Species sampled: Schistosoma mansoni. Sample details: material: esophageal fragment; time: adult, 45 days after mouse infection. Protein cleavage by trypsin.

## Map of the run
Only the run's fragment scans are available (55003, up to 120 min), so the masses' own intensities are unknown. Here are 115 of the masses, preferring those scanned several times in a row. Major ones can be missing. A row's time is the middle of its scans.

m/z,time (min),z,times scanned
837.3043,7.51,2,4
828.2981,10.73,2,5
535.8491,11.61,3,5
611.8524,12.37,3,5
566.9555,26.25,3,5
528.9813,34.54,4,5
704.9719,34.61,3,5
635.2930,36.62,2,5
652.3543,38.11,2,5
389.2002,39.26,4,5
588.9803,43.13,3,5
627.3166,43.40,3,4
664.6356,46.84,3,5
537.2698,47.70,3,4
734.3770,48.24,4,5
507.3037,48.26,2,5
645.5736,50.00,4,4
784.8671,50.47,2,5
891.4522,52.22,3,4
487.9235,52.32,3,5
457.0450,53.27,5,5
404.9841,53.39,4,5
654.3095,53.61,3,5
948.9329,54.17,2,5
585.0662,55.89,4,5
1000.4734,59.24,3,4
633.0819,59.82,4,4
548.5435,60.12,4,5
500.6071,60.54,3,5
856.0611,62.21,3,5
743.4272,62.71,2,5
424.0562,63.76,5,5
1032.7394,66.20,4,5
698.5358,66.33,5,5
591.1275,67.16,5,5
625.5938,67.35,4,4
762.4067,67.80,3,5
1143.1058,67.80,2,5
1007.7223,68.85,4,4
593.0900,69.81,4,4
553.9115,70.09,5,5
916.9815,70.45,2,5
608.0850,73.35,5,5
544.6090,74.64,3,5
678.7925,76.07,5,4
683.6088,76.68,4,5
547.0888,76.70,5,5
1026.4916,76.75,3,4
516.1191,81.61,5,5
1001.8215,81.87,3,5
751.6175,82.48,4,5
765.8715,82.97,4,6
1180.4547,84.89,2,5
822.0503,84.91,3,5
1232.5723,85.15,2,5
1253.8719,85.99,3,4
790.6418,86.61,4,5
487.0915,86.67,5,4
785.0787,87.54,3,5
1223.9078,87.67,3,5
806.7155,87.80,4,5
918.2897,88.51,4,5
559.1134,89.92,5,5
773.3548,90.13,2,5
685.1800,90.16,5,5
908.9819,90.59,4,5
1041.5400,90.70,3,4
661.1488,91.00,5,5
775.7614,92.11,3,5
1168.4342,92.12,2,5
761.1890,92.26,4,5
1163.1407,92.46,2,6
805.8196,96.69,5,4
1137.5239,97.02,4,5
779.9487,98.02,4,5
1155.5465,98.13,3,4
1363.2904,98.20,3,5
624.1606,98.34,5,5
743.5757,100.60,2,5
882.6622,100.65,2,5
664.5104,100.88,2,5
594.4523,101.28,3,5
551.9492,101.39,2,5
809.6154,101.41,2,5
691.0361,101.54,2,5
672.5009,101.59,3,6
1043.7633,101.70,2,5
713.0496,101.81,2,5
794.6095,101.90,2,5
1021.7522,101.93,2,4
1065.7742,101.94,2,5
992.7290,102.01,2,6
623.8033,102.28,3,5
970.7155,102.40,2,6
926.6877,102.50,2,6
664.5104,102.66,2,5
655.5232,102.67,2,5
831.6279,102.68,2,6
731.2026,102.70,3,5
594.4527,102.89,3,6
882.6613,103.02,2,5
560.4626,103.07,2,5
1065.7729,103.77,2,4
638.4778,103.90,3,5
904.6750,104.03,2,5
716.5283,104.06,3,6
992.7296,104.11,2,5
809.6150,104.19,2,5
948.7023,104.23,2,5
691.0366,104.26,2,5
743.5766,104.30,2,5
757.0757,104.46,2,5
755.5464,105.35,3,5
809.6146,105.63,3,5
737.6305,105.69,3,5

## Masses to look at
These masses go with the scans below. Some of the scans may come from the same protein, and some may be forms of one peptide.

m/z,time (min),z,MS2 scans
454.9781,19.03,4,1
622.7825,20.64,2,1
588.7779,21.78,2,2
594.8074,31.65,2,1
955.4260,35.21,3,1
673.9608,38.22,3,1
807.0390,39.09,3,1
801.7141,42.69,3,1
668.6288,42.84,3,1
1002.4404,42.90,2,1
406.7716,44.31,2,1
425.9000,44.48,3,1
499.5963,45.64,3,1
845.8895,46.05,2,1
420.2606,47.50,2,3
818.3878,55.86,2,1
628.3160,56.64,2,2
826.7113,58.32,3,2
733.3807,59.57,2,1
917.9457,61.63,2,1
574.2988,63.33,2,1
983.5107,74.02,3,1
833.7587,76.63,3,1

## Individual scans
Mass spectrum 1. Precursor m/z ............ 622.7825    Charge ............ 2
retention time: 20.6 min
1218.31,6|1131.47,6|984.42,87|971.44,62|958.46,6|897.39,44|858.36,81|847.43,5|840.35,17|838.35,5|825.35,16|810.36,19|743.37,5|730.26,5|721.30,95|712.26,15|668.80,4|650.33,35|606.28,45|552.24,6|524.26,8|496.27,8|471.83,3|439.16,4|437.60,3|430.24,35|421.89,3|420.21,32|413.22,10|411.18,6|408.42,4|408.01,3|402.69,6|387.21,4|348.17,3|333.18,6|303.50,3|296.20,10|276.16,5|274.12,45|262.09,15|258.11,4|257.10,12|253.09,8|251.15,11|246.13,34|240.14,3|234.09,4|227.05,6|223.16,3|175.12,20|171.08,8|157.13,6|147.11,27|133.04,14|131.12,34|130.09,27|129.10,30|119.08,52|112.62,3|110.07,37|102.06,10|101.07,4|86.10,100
Assignments: 147.11 (y1), 276.16 (y2), 333.18 (y3), 420.21 (y4), 606.28 (y6), 721.30 (y7), 858.36 (y8), 971.44 (y9), 1131.47 (y10), 274.12 (b2), 387.21 (b3), 524.26 (b4), 825.35 (b7), 129.10 (y1-H2O), 130.09 (y1-NH3), 840.35 (y8-H2O), 246.13 (a2), 496.27 (a4), 223.16 (internal-LH-CO), 251.15 (internal-LH), 253.09 (internal-HD), 411.18 (internal-C(+57.02)LH), 439.16 (internal-HDGE), 86.10 (L/I immonium), 102.06 (E immonium), 110.07 (H immonium), 133.04 (C(cam) immonium)
First choice: IC(+57.02)LHDGESGEK [very strong]
From: WD-repeat protein, putative (A0A3Q0KHR2)
Looks chimeric with: TC(+57.02)SSC(+57.02)GYPSAR [z=2] - 175.12 (y1), 262.09 (b2), 430.24 (y4), 650.33 (y6), 810.36 (y7), 897.39 (y8), 984.42 (y9)

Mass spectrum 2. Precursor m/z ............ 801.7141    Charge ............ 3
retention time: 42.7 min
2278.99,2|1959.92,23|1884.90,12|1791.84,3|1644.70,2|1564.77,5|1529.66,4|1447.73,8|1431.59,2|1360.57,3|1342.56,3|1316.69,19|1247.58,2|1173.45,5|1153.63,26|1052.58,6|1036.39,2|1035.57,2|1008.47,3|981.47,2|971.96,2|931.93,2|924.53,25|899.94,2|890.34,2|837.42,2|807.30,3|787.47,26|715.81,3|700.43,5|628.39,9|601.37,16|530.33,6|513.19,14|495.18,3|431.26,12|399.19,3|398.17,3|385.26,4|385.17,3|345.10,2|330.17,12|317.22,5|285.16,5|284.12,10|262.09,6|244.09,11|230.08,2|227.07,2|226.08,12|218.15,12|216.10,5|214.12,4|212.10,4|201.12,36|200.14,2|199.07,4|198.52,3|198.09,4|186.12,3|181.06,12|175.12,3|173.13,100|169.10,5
Assignments: 218.15 (y2), 317.22 (y3), 431.26 (y4), 530.33 (y5), 601.37 (y6), 700.43 (y7), 787.47 (y8), 924.53 (y9), 1052.58 (y10), 1153.63 (y11), 1316.69 (y12), 1447.73 (y13), 1791.84 (y16), 931.93 (y17++), 1959.92 (y18), 201.12 (b2), 330.17 (b3), 200.14 (y2-H2O), 1035.57 (y10-NH3), 971.96 (y18-NH3++), 173.13 (a2), 169.10 (internal-PA), 186.12 (internal-VN-CO), 212.10 (internal-NP), 214.12 (internal-VN), 216.10 (internal-EN-CO), 226.08 (internal-EN-H2O), 230.08 (internal-DN), 244.09 (internal-EN), 284.12 (internal-PAD), 285.16 (internal-AVN), 345.10 (internal-DND), 398.17 (internal-NPAD), 513.19 (internal-PADND)
First choice: SIENPADNDMYTQHSVAVNVAK [very strong]
From: WD-repeat protein, putative (A0A3Q0KHR2)

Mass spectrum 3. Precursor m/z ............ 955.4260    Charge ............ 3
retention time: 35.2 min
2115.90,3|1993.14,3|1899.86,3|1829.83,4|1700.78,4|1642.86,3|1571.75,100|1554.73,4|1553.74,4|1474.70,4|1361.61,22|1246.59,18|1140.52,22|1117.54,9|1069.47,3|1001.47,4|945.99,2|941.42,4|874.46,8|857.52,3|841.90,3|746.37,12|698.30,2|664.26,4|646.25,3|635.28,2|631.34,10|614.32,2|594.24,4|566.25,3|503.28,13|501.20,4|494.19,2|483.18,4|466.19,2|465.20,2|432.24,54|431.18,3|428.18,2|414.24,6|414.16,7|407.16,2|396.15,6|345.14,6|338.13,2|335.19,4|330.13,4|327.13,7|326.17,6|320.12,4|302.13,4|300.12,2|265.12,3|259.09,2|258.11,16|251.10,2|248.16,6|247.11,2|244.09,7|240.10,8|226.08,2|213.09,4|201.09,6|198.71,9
Assignments: 248.16 (y2), 335.19 (y3), 432.24 (y4), 503.28 (y5), 631.34 (y6), 746.37 (y7), 874.46 (y8), 1117.54 (y10), 1246.59 (y11), 1361.61 (y12), 1474.70 (y13), 1571.75 (y14), 1700.78 (y15), 1829.83 (y16), 1001.47 (y18++), 414.24 (y4-H2O), 614.32 (y6-NH3), 1553.74 (y14-H2O), 1554.73 (y14-NH3), 841.90 (y15-H2O++), 258.11 (b3-H2O), 345.14 (b4-H2O), 201.09 (internal-AE), 226.08 (internal-EN-H2O), 244.09 (internal-EN), 247.11 (internal-YT-H2O), 251.10 (internal-SY), 259.09 (internal-EE), 265.12 (internal-YT), 302.13 (internal-TAE), 320.12 (internal-SSY-H2O), 326.17 (internal-PID), 327.13 (internal-YY), 330.13 (internal-AEE), 338.13 (internal-SSY), 396.15 (internal-SYY-H2O), 414.16 (internal-SYY), 428.18 (internal-YYT), 431.18 (internal-TAEE), 501.20 (internal-SSYY), 698.30 (internal-PIDENE)
First choice: STSSSSYYTAEEPIDENEKDQAPSTK [very strong]
From: DH domain-containing protein (A0A5K4FEK8)

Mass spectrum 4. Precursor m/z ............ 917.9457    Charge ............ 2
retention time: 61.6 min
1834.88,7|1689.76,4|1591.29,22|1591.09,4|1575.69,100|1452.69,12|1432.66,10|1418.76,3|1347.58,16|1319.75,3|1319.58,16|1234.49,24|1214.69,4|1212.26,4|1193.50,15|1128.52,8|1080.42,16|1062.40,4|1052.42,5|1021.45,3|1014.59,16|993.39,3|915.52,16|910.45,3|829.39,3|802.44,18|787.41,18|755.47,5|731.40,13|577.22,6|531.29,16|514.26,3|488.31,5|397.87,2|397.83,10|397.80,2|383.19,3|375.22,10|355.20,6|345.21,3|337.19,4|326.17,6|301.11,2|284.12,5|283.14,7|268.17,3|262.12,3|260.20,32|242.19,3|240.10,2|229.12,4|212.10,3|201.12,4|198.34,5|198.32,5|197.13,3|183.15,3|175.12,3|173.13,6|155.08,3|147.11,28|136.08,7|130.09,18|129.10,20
Assignments: -
First choice: unidentified

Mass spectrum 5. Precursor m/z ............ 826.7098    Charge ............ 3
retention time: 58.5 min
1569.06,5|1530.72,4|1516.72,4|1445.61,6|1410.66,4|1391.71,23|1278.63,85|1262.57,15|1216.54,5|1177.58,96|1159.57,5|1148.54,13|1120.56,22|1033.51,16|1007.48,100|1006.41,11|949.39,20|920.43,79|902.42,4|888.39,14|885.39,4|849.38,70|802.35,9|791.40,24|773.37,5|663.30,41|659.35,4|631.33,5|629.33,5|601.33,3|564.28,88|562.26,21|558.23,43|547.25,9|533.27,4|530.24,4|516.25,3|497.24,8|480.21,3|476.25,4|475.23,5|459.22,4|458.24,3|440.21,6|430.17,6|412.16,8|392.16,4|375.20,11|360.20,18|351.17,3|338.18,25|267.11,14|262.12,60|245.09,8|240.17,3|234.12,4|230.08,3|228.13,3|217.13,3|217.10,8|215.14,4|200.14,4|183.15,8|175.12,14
Assignments: 175.12 (y1), 360.20 (y3), 475.23 (y4), 562.26 (y5), 663.30 (y6), 849.38 (y7), 920.43 (y8), 1033.51 (y9), 1148.54 (y10), 1262.57 (y11), 267.11 (b2), 430.17 (b3), 558.23 (b4), 802.35 (b6), 949.39 (b7), 1006.41 (b8), 1216.54 (b10), 1445.61 (b12), 412.16 (b3-H2O), 885.39 (b7-CH4SO), 530.24 (a4), 392.16 (internal-PFM(+15.99)), 440.21 (internal-PIND)
First choice: HEYQPFM(+15.99)GPINDLAWTSDNAR [very strong]
From: WD-repeat protein, putative (A0A3Q0KHR2)
Looks chimeric with: FNLTGLSEQVPEYR [z=2] - 262.12 (b2), 338.18 (y2), 375.20 (b3), 476.25 (b4), 533.27 (b5), 564.28 (y4), 791.40 (y6), 1007.48 (y8), 1120.56 (y9), 1177.58 (y10), 1278.63 (y11), 1391.71 (y12)

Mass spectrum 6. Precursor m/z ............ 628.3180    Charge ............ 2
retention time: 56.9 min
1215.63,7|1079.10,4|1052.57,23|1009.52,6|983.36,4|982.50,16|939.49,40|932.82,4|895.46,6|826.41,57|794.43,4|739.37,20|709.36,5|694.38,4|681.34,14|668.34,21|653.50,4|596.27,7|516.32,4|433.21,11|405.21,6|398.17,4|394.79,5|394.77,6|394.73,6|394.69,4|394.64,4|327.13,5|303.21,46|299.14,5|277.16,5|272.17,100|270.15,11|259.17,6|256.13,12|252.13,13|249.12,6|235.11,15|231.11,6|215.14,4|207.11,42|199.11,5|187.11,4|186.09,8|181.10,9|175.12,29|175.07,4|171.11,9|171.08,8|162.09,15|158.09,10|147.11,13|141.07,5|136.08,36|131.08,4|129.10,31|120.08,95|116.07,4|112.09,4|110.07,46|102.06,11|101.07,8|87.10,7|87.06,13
Assignments: 175.12 (y1), 272.17 (y2), 681.34 (y5), 794.43 (y6), 895.46 (y7), 982.50 (y8), 175.07 (b2), 158.09 (y1-NH3), 256.13 (b3-H2O), 112.09 (R-NH3 immonium), 120.08 (F immonium)
First choice: SSVSTIFFDPR [very strong]
From: U4/U6-associated RNA splicing factor-related (A0A3Q0KGM3)

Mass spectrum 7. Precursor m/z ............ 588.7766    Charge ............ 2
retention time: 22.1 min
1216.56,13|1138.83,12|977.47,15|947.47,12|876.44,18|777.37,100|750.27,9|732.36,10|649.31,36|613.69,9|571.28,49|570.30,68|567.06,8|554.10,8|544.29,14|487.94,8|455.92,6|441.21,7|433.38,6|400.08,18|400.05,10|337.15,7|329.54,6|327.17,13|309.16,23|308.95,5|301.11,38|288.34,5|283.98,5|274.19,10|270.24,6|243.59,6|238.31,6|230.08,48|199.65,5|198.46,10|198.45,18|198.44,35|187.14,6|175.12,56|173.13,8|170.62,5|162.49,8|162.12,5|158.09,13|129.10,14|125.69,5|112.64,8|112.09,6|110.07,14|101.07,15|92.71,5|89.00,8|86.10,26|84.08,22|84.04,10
Assignments: 175.12 (y1), 274.19 (y2), 649.31 (y5), 777.37 (y6), 876.44 (y7), 947.47 (y8), 230.08 (b2), 301.11 (b3), 158.09 (y1-NH3), 84.04 (Q-NH3 immonium), 101.07 (Q immonium), 112.09 (R-NH3 immonium)
First choice: DNAVQC(+57.02)TNVR [very strong]
From: DH domain-containing protein (A0A5K4FEK8)

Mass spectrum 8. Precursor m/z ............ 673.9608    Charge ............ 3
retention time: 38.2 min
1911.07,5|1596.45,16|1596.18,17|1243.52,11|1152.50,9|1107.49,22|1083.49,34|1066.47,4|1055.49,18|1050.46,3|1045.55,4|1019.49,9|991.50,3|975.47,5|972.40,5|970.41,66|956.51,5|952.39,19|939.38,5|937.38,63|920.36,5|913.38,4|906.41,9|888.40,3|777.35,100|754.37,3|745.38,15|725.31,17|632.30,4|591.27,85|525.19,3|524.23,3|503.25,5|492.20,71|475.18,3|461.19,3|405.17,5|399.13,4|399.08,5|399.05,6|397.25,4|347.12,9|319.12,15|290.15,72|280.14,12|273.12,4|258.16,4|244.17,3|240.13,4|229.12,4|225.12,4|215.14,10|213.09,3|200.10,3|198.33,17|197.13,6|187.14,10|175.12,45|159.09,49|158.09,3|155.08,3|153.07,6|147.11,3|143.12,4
Assignments: 175.12 (y1), 290.15 (y2), 405.17 (y3), 492.20 (y4), 591.27 (y5), 777.35 (y6), 937.38 (y7), 1050.46 (y8), 1107.49 (y9), 280.14 (b3), 524.23 (b5), 725.31 (b7), 913.38 (b9), 970.41 (b10), 1083.49 (b11), 1243.52 (b12), 158.09 (y1-NH3), 273.12 (y2-NH3), 475.18 (y4-NH3), 920.36 (y7-NH3), 906.41 (b10-CH4SO), 952.39 (b10-H2O), 1019.49 (b11-CH4SO), 1066.47 (b11-NH3), 1055.49 (a11), 319.12 (internal-C(+57.02)W-CO), 347.12 (internal-C(+57.02)W), 159.09 (W immonium)
First choice: AAHPM(+15.99)SNSTGLC(+57.02)WVSDDR [very strong]
From: WD-repeat protein, putative (A0A3Q0KHR2)

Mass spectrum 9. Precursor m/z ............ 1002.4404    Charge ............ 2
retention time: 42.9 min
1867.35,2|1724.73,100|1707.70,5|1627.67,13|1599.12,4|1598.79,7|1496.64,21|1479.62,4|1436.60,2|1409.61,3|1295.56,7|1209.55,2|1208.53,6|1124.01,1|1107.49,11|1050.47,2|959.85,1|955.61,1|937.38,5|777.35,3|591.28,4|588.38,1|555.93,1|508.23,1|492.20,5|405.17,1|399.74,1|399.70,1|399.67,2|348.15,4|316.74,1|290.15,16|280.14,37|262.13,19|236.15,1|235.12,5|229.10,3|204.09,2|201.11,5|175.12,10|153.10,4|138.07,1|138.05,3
Against scan 8, the neutral mass is about 15.99 Da lighter. Recurring here: scan 8's y2, y3, y4, y5, y6, y7, y8 and y9. Moved by the same mass: that scan's b5 to 508.23.
Assignments: 175.12 (y1), 290.15 (y2), 405.17 (y3), 492.20 (y4), 591.28 (y5), 777.35 (y6), 937.38 (y7), 1050.47 (y8), 1107.49 (y9), 1208.53 (y10), 1295.56 (y11), 1409.61 (y12), 1496.64 (y13), 1627.67 (y14), 1724.73 (y15), 280.14 (b3), 508.23 (b5), 1479.62 (y13-NH3), 1707.70 (y15-NH3), 262.13 (b3-H2O), 201.11 (internal-PM-CO), 229.10 (internal-PM), 235.12 (internal-HP)
First choice: AAHPMSNSTGLC(+57.02)WVSDDR [very strong]
From: WD-repeat protein, putative (A0A3Q0KHR2)

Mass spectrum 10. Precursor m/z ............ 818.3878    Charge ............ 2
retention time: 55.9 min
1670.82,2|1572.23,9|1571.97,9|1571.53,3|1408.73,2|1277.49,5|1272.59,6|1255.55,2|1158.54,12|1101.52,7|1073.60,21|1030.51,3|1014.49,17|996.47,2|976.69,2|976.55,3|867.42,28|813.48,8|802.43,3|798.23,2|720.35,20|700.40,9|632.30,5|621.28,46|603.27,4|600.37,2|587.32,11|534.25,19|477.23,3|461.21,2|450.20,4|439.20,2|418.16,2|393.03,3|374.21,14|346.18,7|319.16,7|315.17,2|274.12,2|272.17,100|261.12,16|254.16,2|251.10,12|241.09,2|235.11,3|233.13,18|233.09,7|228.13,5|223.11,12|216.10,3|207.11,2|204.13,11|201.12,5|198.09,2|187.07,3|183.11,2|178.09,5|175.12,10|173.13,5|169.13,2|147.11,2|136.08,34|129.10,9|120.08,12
Assignments: 147.11 (y1), 204.13 (y2), 319.16 (y3), 477.23 (y5), 534.25 (y6), 621.28 (y7), 720.35 (y8), 867.42 (y9), 1014.49 (y10), 1101.52 (y11), 1158.54 (y12), 1272.59 (y13), 251.10 (b2), 129.10 (y1-H2O), 603.27 (y7-H2O), 996.47 (y10-H2O), 1255.55 (y13-NH3), 233.09 (b2-H2O), 346.18 (b3-H2O), 461.21 (b4-NH3), 223.11 (a2), 173.13 (internal-SL-CO), 183.11 (internal-SL-H2O), 198.09 (internal-GGT-H2O), 201.12 (internal-SL), 207.11 (internal-SF-CO), 216.10 (internal-GGT), 228.13 (internal-LN), 235.11 (internal-SF), 315.17 (internal-SLN), 439.20 (internal-GSFF), 120.08 (F immonium), 136.08 (Y immonium)
First choice: YSLNGSFFVSGGTDGK [very strong]
From: WD-repeat protein, putative (A0A3Q0KHR2)

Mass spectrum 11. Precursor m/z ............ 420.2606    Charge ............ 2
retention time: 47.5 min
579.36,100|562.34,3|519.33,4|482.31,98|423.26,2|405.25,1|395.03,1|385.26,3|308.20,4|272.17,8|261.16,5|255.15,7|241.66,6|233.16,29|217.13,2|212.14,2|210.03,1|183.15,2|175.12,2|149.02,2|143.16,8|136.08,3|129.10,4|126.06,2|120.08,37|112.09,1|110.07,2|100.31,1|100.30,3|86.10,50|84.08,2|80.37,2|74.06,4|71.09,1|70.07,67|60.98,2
Assignments: 175.12 (y1), 272.17 (y2), 385.26 (y3), 482.31 (y4), 241.66 (y4++), 579.36 (y5), 261.16 (b2), 255.15 (y2-NH3), 562.34 (y5-NH3), 233.16 (a2), 308.20 (internal-PPL), 405.25 (internal-PPLP), 70.07 (P immonium), 86.10 (L/I immonium), 112.09 (R-NH3 immonium), 120.08 (F immonium)
First choice: IFPPLPR [very strong]
From: WD-repeat protein, putative (A0A3Q0KHR2)

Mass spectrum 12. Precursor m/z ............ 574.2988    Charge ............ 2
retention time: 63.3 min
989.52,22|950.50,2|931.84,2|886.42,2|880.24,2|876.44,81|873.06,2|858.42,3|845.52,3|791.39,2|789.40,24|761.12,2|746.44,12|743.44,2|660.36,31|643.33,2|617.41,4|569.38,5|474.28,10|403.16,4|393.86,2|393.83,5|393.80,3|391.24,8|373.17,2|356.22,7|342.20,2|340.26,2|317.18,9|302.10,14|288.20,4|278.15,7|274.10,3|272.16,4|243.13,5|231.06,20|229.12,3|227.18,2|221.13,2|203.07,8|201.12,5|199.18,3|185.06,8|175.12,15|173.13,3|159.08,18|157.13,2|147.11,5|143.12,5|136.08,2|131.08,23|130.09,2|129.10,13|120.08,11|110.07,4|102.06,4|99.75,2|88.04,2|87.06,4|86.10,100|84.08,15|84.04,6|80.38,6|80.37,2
Assignments: 175.12 (y1), 288.20 (y2), 474.28 (y3), 660.36 (y4), 789.40 (y5), 876.44 (y6), 989.52 (y7), 159.08 (b2), 272.16 (b3), 643.33 (y4-NH3), 858.42 (y6-H2O), 131.08 (a2), 173.13 (internal-LS-CO), 201.12 (internal-LS), 373.17 (internal-WW), 403.16 (internal-SEW), 84.04 (E-H2O immonium), 86.10 (L/I immonium), 102.06 (E immonium)
First choice: SALSEWWLR [very strong]
From: WD-repeat protein, putative (A0A3Q0KHR2)

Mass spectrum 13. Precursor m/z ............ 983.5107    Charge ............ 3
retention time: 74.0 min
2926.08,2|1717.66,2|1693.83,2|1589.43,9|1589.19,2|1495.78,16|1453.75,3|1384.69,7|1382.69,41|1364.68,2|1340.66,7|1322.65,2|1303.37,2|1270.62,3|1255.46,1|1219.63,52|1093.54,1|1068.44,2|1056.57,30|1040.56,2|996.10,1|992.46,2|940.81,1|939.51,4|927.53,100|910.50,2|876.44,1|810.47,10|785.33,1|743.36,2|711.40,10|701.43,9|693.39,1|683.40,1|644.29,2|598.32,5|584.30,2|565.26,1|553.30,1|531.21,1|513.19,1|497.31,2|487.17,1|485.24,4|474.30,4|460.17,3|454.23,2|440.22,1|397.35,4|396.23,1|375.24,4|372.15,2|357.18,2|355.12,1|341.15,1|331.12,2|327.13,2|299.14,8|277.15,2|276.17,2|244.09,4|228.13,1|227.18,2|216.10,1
Assignments: 276.17 (y2), 375.24 (y3), 474.30 (y4), 701.43 (y6), 927.53 (y8), 1056.57 (y9), 1219.63 (y10), 1382.69 (y11), 1495.78 (y12), 227.18 (b2), 598.32 (b5), 711.40 (b6), 810.47 (b7), 939.51 (b8), 1040.56 (b9), 1340.66 (b12), 1453.75 (b13), 910.50 (y8-NH3), 1364.68 (y11-H2O), 693.39 (b6-H2O), 1322.65 (b12-H2O), 683.40 (a6), 216.10 (internal-TN), 228.13 (internal-NL), 244.09 (internal-QD), 277.15 (internal-IY), 299.14 (internal-YY-CO), 327.13 (internal-YY), 331.12 (internal-TND), 341.15 (internal-PEN), 357.18 (internal-IQD), 372.15 (internal-QDQ), 440.22 (internal-IYY), 454.23 (internal-PENL), 460.17 (internal-ETND), 485.24 (internal-IQDQ), 553.30 (internal-IIYY)
First choice: LIQDQLVETNDAIIYYEPENLVVTR [very strong]
From: leucine--tRNA ligase (A0A3Q0KU92)

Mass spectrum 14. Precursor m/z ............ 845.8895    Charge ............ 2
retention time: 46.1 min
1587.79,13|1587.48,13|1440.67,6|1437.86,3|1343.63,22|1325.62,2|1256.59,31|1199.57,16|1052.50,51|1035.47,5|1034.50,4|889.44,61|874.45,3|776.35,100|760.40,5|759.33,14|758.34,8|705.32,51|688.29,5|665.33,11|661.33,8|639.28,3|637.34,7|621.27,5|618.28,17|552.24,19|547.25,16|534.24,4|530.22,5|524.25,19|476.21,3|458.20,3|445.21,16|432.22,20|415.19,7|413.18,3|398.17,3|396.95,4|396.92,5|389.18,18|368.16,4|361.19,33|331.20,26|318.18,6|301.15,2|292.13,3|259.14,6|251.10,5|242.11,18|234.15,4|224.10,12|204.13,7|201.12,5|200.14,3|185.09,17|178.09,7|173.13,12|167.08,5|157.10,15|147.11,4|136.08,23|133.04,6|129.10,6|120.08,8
Assignments: 147.11 (y1), 204.13 (y2), 318.18 (y3), 432.22 (y4), 547.25 (y5), 618.28 (y6), 705.32 (y7), 776.35 (y8), 889.44 (y9), 1052.50 (y10), 1199.57 (y11), 1256.59 (y12), 1343.63 (y13), 1440.67 (y14), 251.10 (b2), 639.28 (b6), 129.10 (y1-H2O), 301.15 (y3-NH3), 415.19 (y4-NH3), 530.22 (y5-NH3), 688.29 (y7-NH3), 758.34 (y8-H2O), 759.33 (y8-NH3), 1034.50 (y10-H2O), 1035.47 (y10-NH3), 1325.62 (y13-H2O), 621.27 (b6-H2O), 157.10 (internal-SP-CO), 167.08 (internal-SP-H2O), 185.09 (internal-SP), 224.10 (internal-PSG-H2O), 242.11 (internal-PSG), 292.13 (internal-SGF), 368.16 (internal-GFY), 389.18 (internal-PSGF), 552.24 (internal-PSGFY), 665.33 (internal-PSGFYI), 120.08 (F immonium), 136.08 (Y immonium)
First choice: YSPSGFYIASADNNGK [very strong]
From: WD-repeat protein, putative (A0A3Q0KHR2)
Looks chimeric with: TVC(+57.02)VEKNETLGGTC(+57.02)LNVGC(+57.02)IPSK [z=3] - 201.12 (b2), 234.15 (y2), 331.20 (y3), 661.33 (y6), 760.40 (y7), 874.45 (y8)

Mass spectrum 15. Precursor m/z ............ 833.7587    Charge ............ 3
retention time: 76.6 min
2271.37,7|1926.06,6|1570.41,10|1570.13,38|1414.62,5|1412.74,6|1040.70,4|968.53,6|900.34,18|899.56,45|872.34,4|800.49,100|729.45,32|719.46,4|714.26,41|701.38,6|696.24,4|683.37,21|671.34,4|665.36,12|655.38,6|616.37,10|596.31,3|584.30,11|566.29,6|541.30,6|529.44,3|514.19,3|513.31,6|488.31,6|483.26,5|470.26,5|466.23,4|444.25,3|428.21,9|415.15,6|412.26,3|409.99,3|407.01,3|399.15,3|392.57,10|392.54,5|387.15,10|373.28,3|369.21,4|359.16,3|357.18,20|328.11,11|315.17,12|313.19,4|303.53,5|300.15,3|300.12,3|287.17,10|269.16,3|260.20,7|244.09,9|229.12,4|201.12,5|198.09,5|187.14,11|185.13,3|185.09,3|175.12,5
Assignments: 260.20 (y2), 373.28 (y3), 187.14 (y3++), 488.31 (y4), 616.37 (y5), 729.45 (y6), 800.49 (y7), 899.56 (y8), 1412.74 (y12), 315.17 (b4), 701.38 (b8), 1414.62 (b15), 198.09 (b3-H2O), 584.30 (b7-H2O), 683.37 (b8-H2O), 287.17 (a4), 185.09 (internal-PS), 185.13 (internal-AL), 201.12 (internal-VT), 229.12 (internal-DL), 244.09 (internal-QD), 300.12 (internal-PSD), 313.19 (internal-ALQ), 328.11 (internal-PDD), 357.18 (internal-LQD), 387.15 (internal-PSDS), 415.15 (internal-DSPD), 428.21 (internal-ALQD), 470.26 (internal-LQDL), 514.19 (internal-PDDW)
First choice: GTGVVTSVPSDSPDDWVALQDLIK [strong]
From: leucine--tRNA ligase (A0A3Q0KU92)

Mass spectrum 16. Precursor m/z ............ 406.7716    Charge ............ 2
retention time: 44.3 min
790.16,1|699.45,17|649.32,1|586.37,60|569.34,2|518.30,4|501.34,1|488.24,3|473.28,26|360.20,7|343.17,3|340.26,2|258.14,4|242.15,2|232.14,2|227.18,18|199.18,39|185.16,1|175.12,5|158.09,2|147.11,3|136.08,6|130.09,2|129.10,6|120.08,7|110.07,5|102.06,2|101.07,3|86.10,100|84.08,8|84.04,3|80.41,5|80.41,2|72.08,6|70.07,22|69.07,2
Assignments: 175.12 (y1), 232.14 (y2), 360.20 (y3), 473.28 (y4), 586.37 (y5), 699.45 (y6), 227.18 (b2), 340.26 (b3), 158.09 (y1-NH3), 343.17 (y3-NH3), 569.34 (y5-NH3), 199.18 (a2), 242.15 (internal-LQ), 84.04 (Q-NH3 immonium), 86.10 (L/I immonium), 101.07 (Q immonium)
First choice: ILLLQGR [very strong]
From: leucine--tRNA ligase (A0A3Q0KU92)

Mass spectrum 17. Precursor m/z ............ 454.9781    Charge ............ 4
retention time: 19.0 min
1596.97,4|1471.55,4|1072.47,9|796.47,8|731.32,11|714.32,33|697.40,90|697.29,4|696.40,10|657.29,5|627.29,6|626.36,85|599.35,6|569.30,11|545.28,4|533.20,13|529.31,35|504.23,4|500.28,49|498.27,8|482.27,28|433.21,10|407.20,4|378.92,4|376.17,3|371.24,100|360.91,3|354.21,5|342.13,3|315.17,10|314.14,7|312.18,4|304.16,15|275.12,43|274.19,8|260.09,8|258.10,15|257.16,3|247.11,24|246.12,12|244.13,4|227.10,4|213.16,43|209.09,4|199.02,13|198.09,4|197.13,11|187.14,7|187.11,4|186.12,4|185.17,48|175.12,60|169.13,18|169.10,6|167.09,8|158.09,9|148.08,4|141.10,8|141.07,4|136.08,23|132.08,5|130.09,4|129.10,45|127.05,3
Assignments: 175.12 (y1), 274.19 (y2), 371.24 (y3), 186.12 (y3++), 500.28 (y4), 599.35 (y5), 696.40 (y6), 275.12 (b2), 376.17 (b3), 504.23 (b4), 158.09 (y1-NH3), 257.16 (y2-NH3), 354.21 (y3-NH3), 482.27 (y4-H2O), 731.32 (b7-H2O), 342.13 (internal-DEP)
First choice: HHTQSGTKDEPVEPVR [very strong]
From: BRO1 domain-containing protein (G4V6A5)
Looks chimeric with: IVAPPERK [z=2] - 213.16 (b2), 529.31 (y4), 626.36 (y5), 697.40 (y6), 796.47 (y7)

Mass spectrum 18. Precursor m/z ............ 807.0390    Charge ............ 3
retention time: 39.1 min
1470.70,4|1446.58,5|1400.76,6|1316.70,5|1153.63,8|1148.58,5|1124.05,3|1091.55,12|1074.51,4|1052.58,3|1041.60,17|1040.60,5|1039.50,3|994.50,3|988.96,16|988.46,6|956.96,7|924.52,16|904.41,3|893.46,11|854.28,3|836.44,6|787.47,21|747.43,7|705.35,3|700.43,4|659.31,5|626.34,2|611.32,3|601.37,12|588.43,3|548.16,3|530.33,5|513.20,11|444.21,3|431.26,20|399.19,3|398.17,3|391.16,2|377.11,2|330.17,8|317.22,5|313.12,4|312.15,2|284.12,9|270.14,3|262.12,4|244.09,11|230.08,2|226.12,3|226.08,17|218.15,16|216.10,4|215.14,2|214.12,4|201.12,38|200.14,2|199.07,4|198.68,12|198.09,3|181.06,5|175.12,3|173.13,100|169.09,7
Compared with scan 2, the neutral mass is about 15.97 Da heavier. The peaks in common include that scan's y5, y6, y7, y8, y9, y10, y11 and y12.
Assignments: 218.15 (y2), 317.22 (y3), 431.26 (y4), 530.33 (y5), 601.37 (y6), 700.43 (y7), 787.47 (y8), 924.52 (y9), 1052.58 (y10), 1153.63 (y11), 1316.70 (y12), 904.41 (y16++), 988.46 (y18++), 201.12 (b2), 330.17 (b3), 444.21 (b4), 200.14 (y2-H2O), 312.15 (b3-H2O), 173.13 (a2), 214.12 (internal-VN), 216.10 (internal-EN-CO), 226.08 (internal-EN-H2O), 230.08 (internal-DN), 244.09 (internal-EN), 284.12 (internal-PAD), 377.11 (internal-NDM(+15.99)), 398.17 (internal-NPAD), 513.20 (internal-PADND)
First choice: SIENPADNDM(+15.99)YTQHSVAVNVAK [strong]
From: WD-repeat protein, putative (A0A3Q0KHR2)

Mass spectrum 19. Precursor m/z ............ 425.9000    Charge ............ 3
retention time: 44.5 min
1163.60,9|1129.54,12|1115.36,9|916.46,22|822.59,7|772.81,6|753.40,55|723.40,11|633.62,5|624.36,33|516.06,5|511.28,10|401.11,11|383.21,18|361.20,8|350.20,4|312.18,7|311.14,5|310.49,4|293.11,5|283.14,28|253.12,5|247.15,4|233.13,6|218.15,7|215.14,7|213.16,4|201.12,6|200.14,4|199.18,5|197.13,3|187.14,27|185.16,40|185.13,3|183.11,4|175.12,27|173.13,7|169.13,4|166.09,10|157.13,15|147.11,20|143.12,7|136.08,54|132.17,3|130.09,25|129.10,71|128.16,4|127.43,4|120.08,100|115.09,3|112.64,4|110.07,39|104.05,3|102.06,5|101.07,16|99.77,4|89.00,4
Assignments: 175.12 (y1), 312.18 (y2), 383.21 (y3), 511.28 (y4), 624.36 (y5), 753.40 (y6), 916.46 (y7), 213.16 (b2), 185.16 (a2), 247.15 (internal-VF), 283.14 (internal-FY-CO), 293.11 (internal-YE), 311.14 (internal-FY), 101.07 (Q immonium), 102.06 (E immonium), 110.07 (H immonium), 120.08 (F immonium), 136.08 (Y immonium)
First choice: IVFYELQAHR [very strong]
From: leucine--tRNA ligase (A0A3Q0KU92)

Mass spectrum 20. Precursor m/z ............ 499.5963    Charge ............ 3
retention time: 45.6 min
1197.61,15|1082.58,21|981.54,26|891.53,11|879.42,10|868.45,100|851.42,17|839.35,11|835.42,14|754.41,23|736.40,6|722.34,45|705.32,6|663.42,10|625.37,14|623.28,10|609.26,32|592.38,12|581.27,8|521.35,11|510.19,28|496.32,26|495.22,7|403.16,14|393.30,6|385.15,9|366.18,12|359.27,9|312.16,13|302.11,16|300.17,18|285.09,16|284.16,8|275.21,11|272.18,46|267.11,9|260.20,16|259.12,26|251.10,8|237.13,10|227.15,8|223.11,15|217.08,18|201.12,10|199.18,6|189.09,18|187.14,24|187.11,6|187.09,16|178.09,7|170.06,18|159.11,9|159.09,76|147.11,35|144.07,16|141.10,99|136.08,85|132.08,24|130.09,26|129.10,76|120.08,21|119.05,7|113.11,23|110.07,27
Assignments: 147.11 (y1), 260.20 (y2), 359.27 (y3), 496.32 (y4), 625.37 (y5), 754.41 (y6), 868.45 (y7), 981.54 (y8), 1082.58 (y9), 1197.61 (y10), 300.17 (b2), 129.10 (y1-H2O), 130.09 (y1-NH3), 736.40 (y6-H2O), 851.42 (y7-NH3), 272.18 (a2), 366.18 (internal-EHV), 385.15 (internal-WDT-H2O), 403.16 (internal-WDT), 495.22 (internal-EEHV), 510.19 (internal-NEEH), 110.07 (H immonium), 159.09 (W immonium)
First choice: IWDTINEEHVLK [very strong]
From: WD-repeat protein, putative (A0A3Q0KHR2)

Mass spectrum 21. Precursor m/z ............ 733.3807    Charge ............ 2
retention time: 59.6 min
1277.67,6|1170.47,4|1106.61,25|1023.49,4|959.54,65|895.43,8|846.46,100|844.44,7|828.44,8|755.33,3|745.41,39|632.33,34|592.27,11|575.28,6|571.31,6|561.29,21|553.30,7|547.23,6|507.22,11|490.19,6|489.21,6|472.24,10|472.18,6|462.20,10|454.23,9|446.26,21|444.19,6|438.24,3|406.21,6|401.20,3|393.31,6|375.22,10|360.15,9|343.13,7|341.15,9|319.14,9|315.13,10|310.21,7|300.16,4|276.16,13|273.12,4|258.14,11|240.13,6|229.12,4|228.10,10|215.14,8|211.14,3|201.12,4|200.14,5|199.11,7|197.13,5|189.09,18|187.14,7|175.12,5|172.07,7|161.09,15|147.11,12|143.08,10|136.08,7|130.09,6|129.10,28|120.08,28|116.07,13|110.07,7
Assignments: 147.11 (y1), 276.16 (y2), 375.22 (y3), 446.26 (y4), 561.29 (y5), 632.33 (y6), 745.41 (y7), 846.46 (y8), 959.54 (y9), 1106.61 (y10), 1277.67 (y12), 189.09 (b2), 360.15 (b4), 507.22 (b5), 129.10 (y1-H2O), 130.09 (y1-NH3), 258.14 (y2-H2O), 828.44 (y8-H2O), 228.10 (b3-H2O), 343.13 (b4-NH3), 489.21 (b5-H2O), 490.19 (b5-NH3), 161.09 (a2), 172.07 (internal-GN), 187.14 (internal-LT-CO), 197.13 (internal-LT-H2O), 201.12 (internal-VE-CO), 215.14 (internal-LT), 229.12 (internal-VE), 273.12 (internal-TGN), 300.16 (internal-LAD), 319.14 (internal-GNF), 401.20 (internal-TLAD), 120.08 (F immonium)
First choice: STGNFLTLADAVEK [very strong]
From: leucine--tRNA ligase (A0A3Q0KU92)
Looks chimeric with: ADGINWC(+57.02)VIGDENYGEGSSR [z=3] - 175.12 (y1), 406.21 (y4), 592.27 (y6), 755.33 (y7), 1170.47 (y11)

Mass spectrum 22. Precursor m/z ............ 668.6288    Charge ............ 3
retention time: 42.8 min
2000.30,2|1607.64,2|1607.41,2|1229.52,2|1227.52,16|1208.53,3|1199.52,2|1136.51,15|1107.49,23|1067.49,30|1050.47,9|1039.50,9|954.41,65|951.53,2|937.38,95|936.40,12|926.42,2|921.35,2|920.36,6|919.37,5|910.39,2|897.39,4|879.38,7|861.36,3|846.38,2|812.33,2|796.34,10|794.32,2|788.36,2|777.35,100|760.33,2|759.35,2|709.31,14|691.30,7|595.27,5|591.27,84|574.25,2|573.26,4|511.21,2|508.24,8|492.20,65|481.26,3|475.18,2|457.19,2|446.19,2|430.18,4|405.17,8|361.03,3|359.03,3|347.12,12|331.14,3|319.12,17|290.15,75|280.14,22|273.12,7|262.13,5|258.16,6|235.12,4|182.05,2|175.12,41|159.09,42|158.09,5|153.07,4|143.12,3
The same neutral mass as scan 9, at another charge and at about the same time. The peaks in common include scan 9's y3, y4, y5, y6, y7, y8, y9 and y10.
Assignments: 175.12 (y1), 290.15 (y2), 405.17 (y3), 492.20 (y4), 591.27 (y5), 777.35 (y6), 937.38 (y7), 1050.47 (y8), 1107.49 (y9), 1208.53 (y10), 280.14 (b3), 508.24 (b5), 595.27 (b6), 709.31 (b7), 796.34 (b8), 897.39 (b9), 954.41 (b10), 1067.49 (b11), 1227.52 (b12), 158.09 (y1-NH3), 273.12 (y2-NH3), 475.18 (y4-NH3), 573.26 (y5-H2O), 574.25 (y5-NH3), 759.35 (y6-H2O), 760.33 (y6-NH3), 919.37 (y7-H2O), 920.36 (y7-NH3), 262.13 (b3-H2O), 691.30 (b7-H2O), 879.38 (b9-H2O), 936.40 (b10-H2O), 926.42 (a10), 1039.50 (a11), 1199.52 (a12), 235.12 (internal-HP), 319.12 (internal-C(+57.02)W-CO), 331.14 (internal-GLC(+57.02)), 347.12 (internal-C(+57.02)W), 430.18 (internal-PMSN), 446.19 (internal-C(+57.02)WV), 159.09 (W immonium)
First choice: AAHPMSNSTGLC(+57.02)WVSDDR [very strong]
From: WD-repeat protein, putative (A0A3Q0KHR2)

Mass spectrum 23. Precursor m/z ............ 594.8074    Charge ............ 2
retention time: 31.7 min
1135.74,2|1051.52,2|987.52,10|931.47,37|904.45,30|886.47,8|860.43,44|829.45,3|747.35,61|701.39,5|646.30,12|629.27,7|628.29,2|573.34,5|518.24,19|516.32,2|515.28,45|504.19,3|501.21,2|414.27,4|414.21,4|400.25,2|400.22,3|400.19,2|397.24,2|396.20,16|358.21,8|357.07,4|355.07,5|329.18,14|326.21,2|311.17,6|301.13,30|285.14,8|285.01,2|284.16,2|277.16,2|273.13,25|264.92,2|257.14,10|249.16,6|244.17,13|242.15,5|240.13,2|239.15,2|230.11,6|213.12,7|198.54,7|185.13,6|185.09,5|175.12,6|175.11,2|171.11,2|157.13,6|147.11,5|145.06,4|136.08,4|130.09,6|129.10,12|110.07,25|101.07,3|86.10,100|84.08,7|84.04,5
Assignments: 147.11 (y1), 244.17 (y2), 358.21 (y3), 518.24 (y4), 646.30 (y5), 747.35 (y6), 860.43 (y7), 931.47 (y8), 145.06 (b2), 329.18 (b4), 129.10 (y1-H2O), 130.09 (y1-NH3), 501.21 (y4-NH3), 629.27 (y5-NH3), 240.13 (b3-H2O), 311.17 (b4-H2O), 157.13 (internal-LA-CO), 171.11 (internal-GL), 185.13 (internal-LA), 230.11 (internal-TQ), 242.15 (internal-GLA), 504.19 (internal-TQC(+57.02)N), 84.04 (Q-NH3 immonium), 84.08 (K-NH3 immonium), 86.10 (L/I immonium), 101.07 (Q immonium)
First choice: SGLALTQC(+57.02)NPK [very strong]
From: BRO1 domain-containing protein (G4V6A5)

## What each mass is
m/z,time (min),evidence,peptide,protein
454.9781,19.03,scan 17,HHTQSGTKDEPVEPVR,BRO1 domain-containing protein (G4V6A5)
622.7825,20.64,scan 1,IC(+57.02)LHDGESGEK,"WD-repeat protein, putative (A0A3Q0KHR2)"
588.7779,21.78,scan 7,DNAVQC(+57.02)TNVR,DH domain-containing protein (A0A5K4FEK8)
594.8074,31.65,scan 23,SGLALTQC(+57.02)NPK,BRO1 domain-containing protein (G4V6A5)
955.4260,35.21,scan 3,STSSSSYYTAEEPIDENEKDQAPSTK,DH domain-containing protein (A0A5K4FEK8)
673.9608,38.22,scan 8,AAHPM(+15.99)SNSTGLC(+57.02)WVSDDR,"WD-repeat protein, putative (A0A3Q0KHR2)"
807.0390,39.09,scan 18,SIENPADNDM(+15.99)YTQHSVAVNVAK,"WD-repeat protein, putative (A0A3Q0KHR2)"
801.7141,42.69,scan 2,SIENPADNDMYTQHSVAVNVAK,"WD-repeat protein, putative (A0A3Q0KHR2)"
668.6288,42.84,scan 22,AAHPMSNSTGLC(+57.02)WVSDDR,"WD-repeat protein, putative (A0A3Q0KHR2)"
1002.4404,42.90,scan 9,AAHPMSNSTGLC(+57.02)WVSDDR,"WD-repeat protein, putative (A0A3Q0KHR2)"
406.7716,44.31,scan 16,ILLLQGR,leucine--tRNA ligase (A0A3Q0KU92)
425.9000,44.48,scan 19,IVFYELQAHR,leucine--tRNA ligase (A0A3Q0KU92)
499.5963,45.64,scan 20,IWDTINEEHVLK,"WD-repeat protein, putative (A0A3Q0KHR2)"
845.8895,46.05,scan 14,YSPSGFYIASADNNGK,"WD-repeat protein, putative (A0A3Q0KHR2)"
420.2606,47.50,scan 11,IFPPLPR,"WD-repeat protein, putative (A0A3Q0KHR2)"
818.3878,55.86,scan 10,YSLNGSFFVSGGTDGK,"WD-repeat protein, putative (A0A3Q0KHR2)"
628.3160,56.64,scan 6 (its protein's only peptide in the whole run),SSVSTIFFDPR,U4/U6-associated RNA splicing factor-related (A0A3Q0KGM3) (rests on one peptide)
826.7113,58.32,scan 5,HEYQPFM(+15.99)GPINDLAWTSDNAR,"WD-repeat protein, putative (A0A3Q0KHR2)"
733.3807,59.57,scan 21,STGNFLTLADAVEK,leucine--tRNA ligase (A0A3Q0KU92)
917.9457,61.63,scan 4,no label,-
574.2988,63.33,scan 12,SALSEWWLR,"WD-repeat protein, putative (A0A3Q0KHR2)"
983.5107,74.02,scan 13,LIQDQLVETNDAIIYYEPENLVVTR,leucine--tRNA ligase (A0A3Q0KU92)
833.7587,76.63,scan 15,GTGVVTSVPSDSPDDWVALQDLIK,leucine--tRNA ligase (A0A3Q0KU92)

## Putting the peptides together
- Scans 1, 2, 5, 8, 9, 10, 11, 12, 14, 18, 20 and 22: 9 peptides of WD-repeat protein, putative (A0A3Q0KHR2). These scans cover residues 7-13, 43-80, 83-115, 196-222, 538-546 and 588-605 of its 620 residues.
- Scans 3 and 7: 2 peptides of DH domain-containing protein (A0A5K4FEK8). These scans cover residues 949-974 and 1240-1249 of its 1800 residues.
- Scans 13, 15, 16, 19 and 21: 5 peptides of leucine--tRNA ligase (A0A3Q0KU92). These scans cover residues 385-408, 493-517, 726-739, 837-846 and 910-916 of its 1207 residues.
- Scans 17 and 23: 2 peptides of BRO1 domain-containing protein (G4V6A5). These scans cover residues 223-233 and 391-406 of its 426 residues.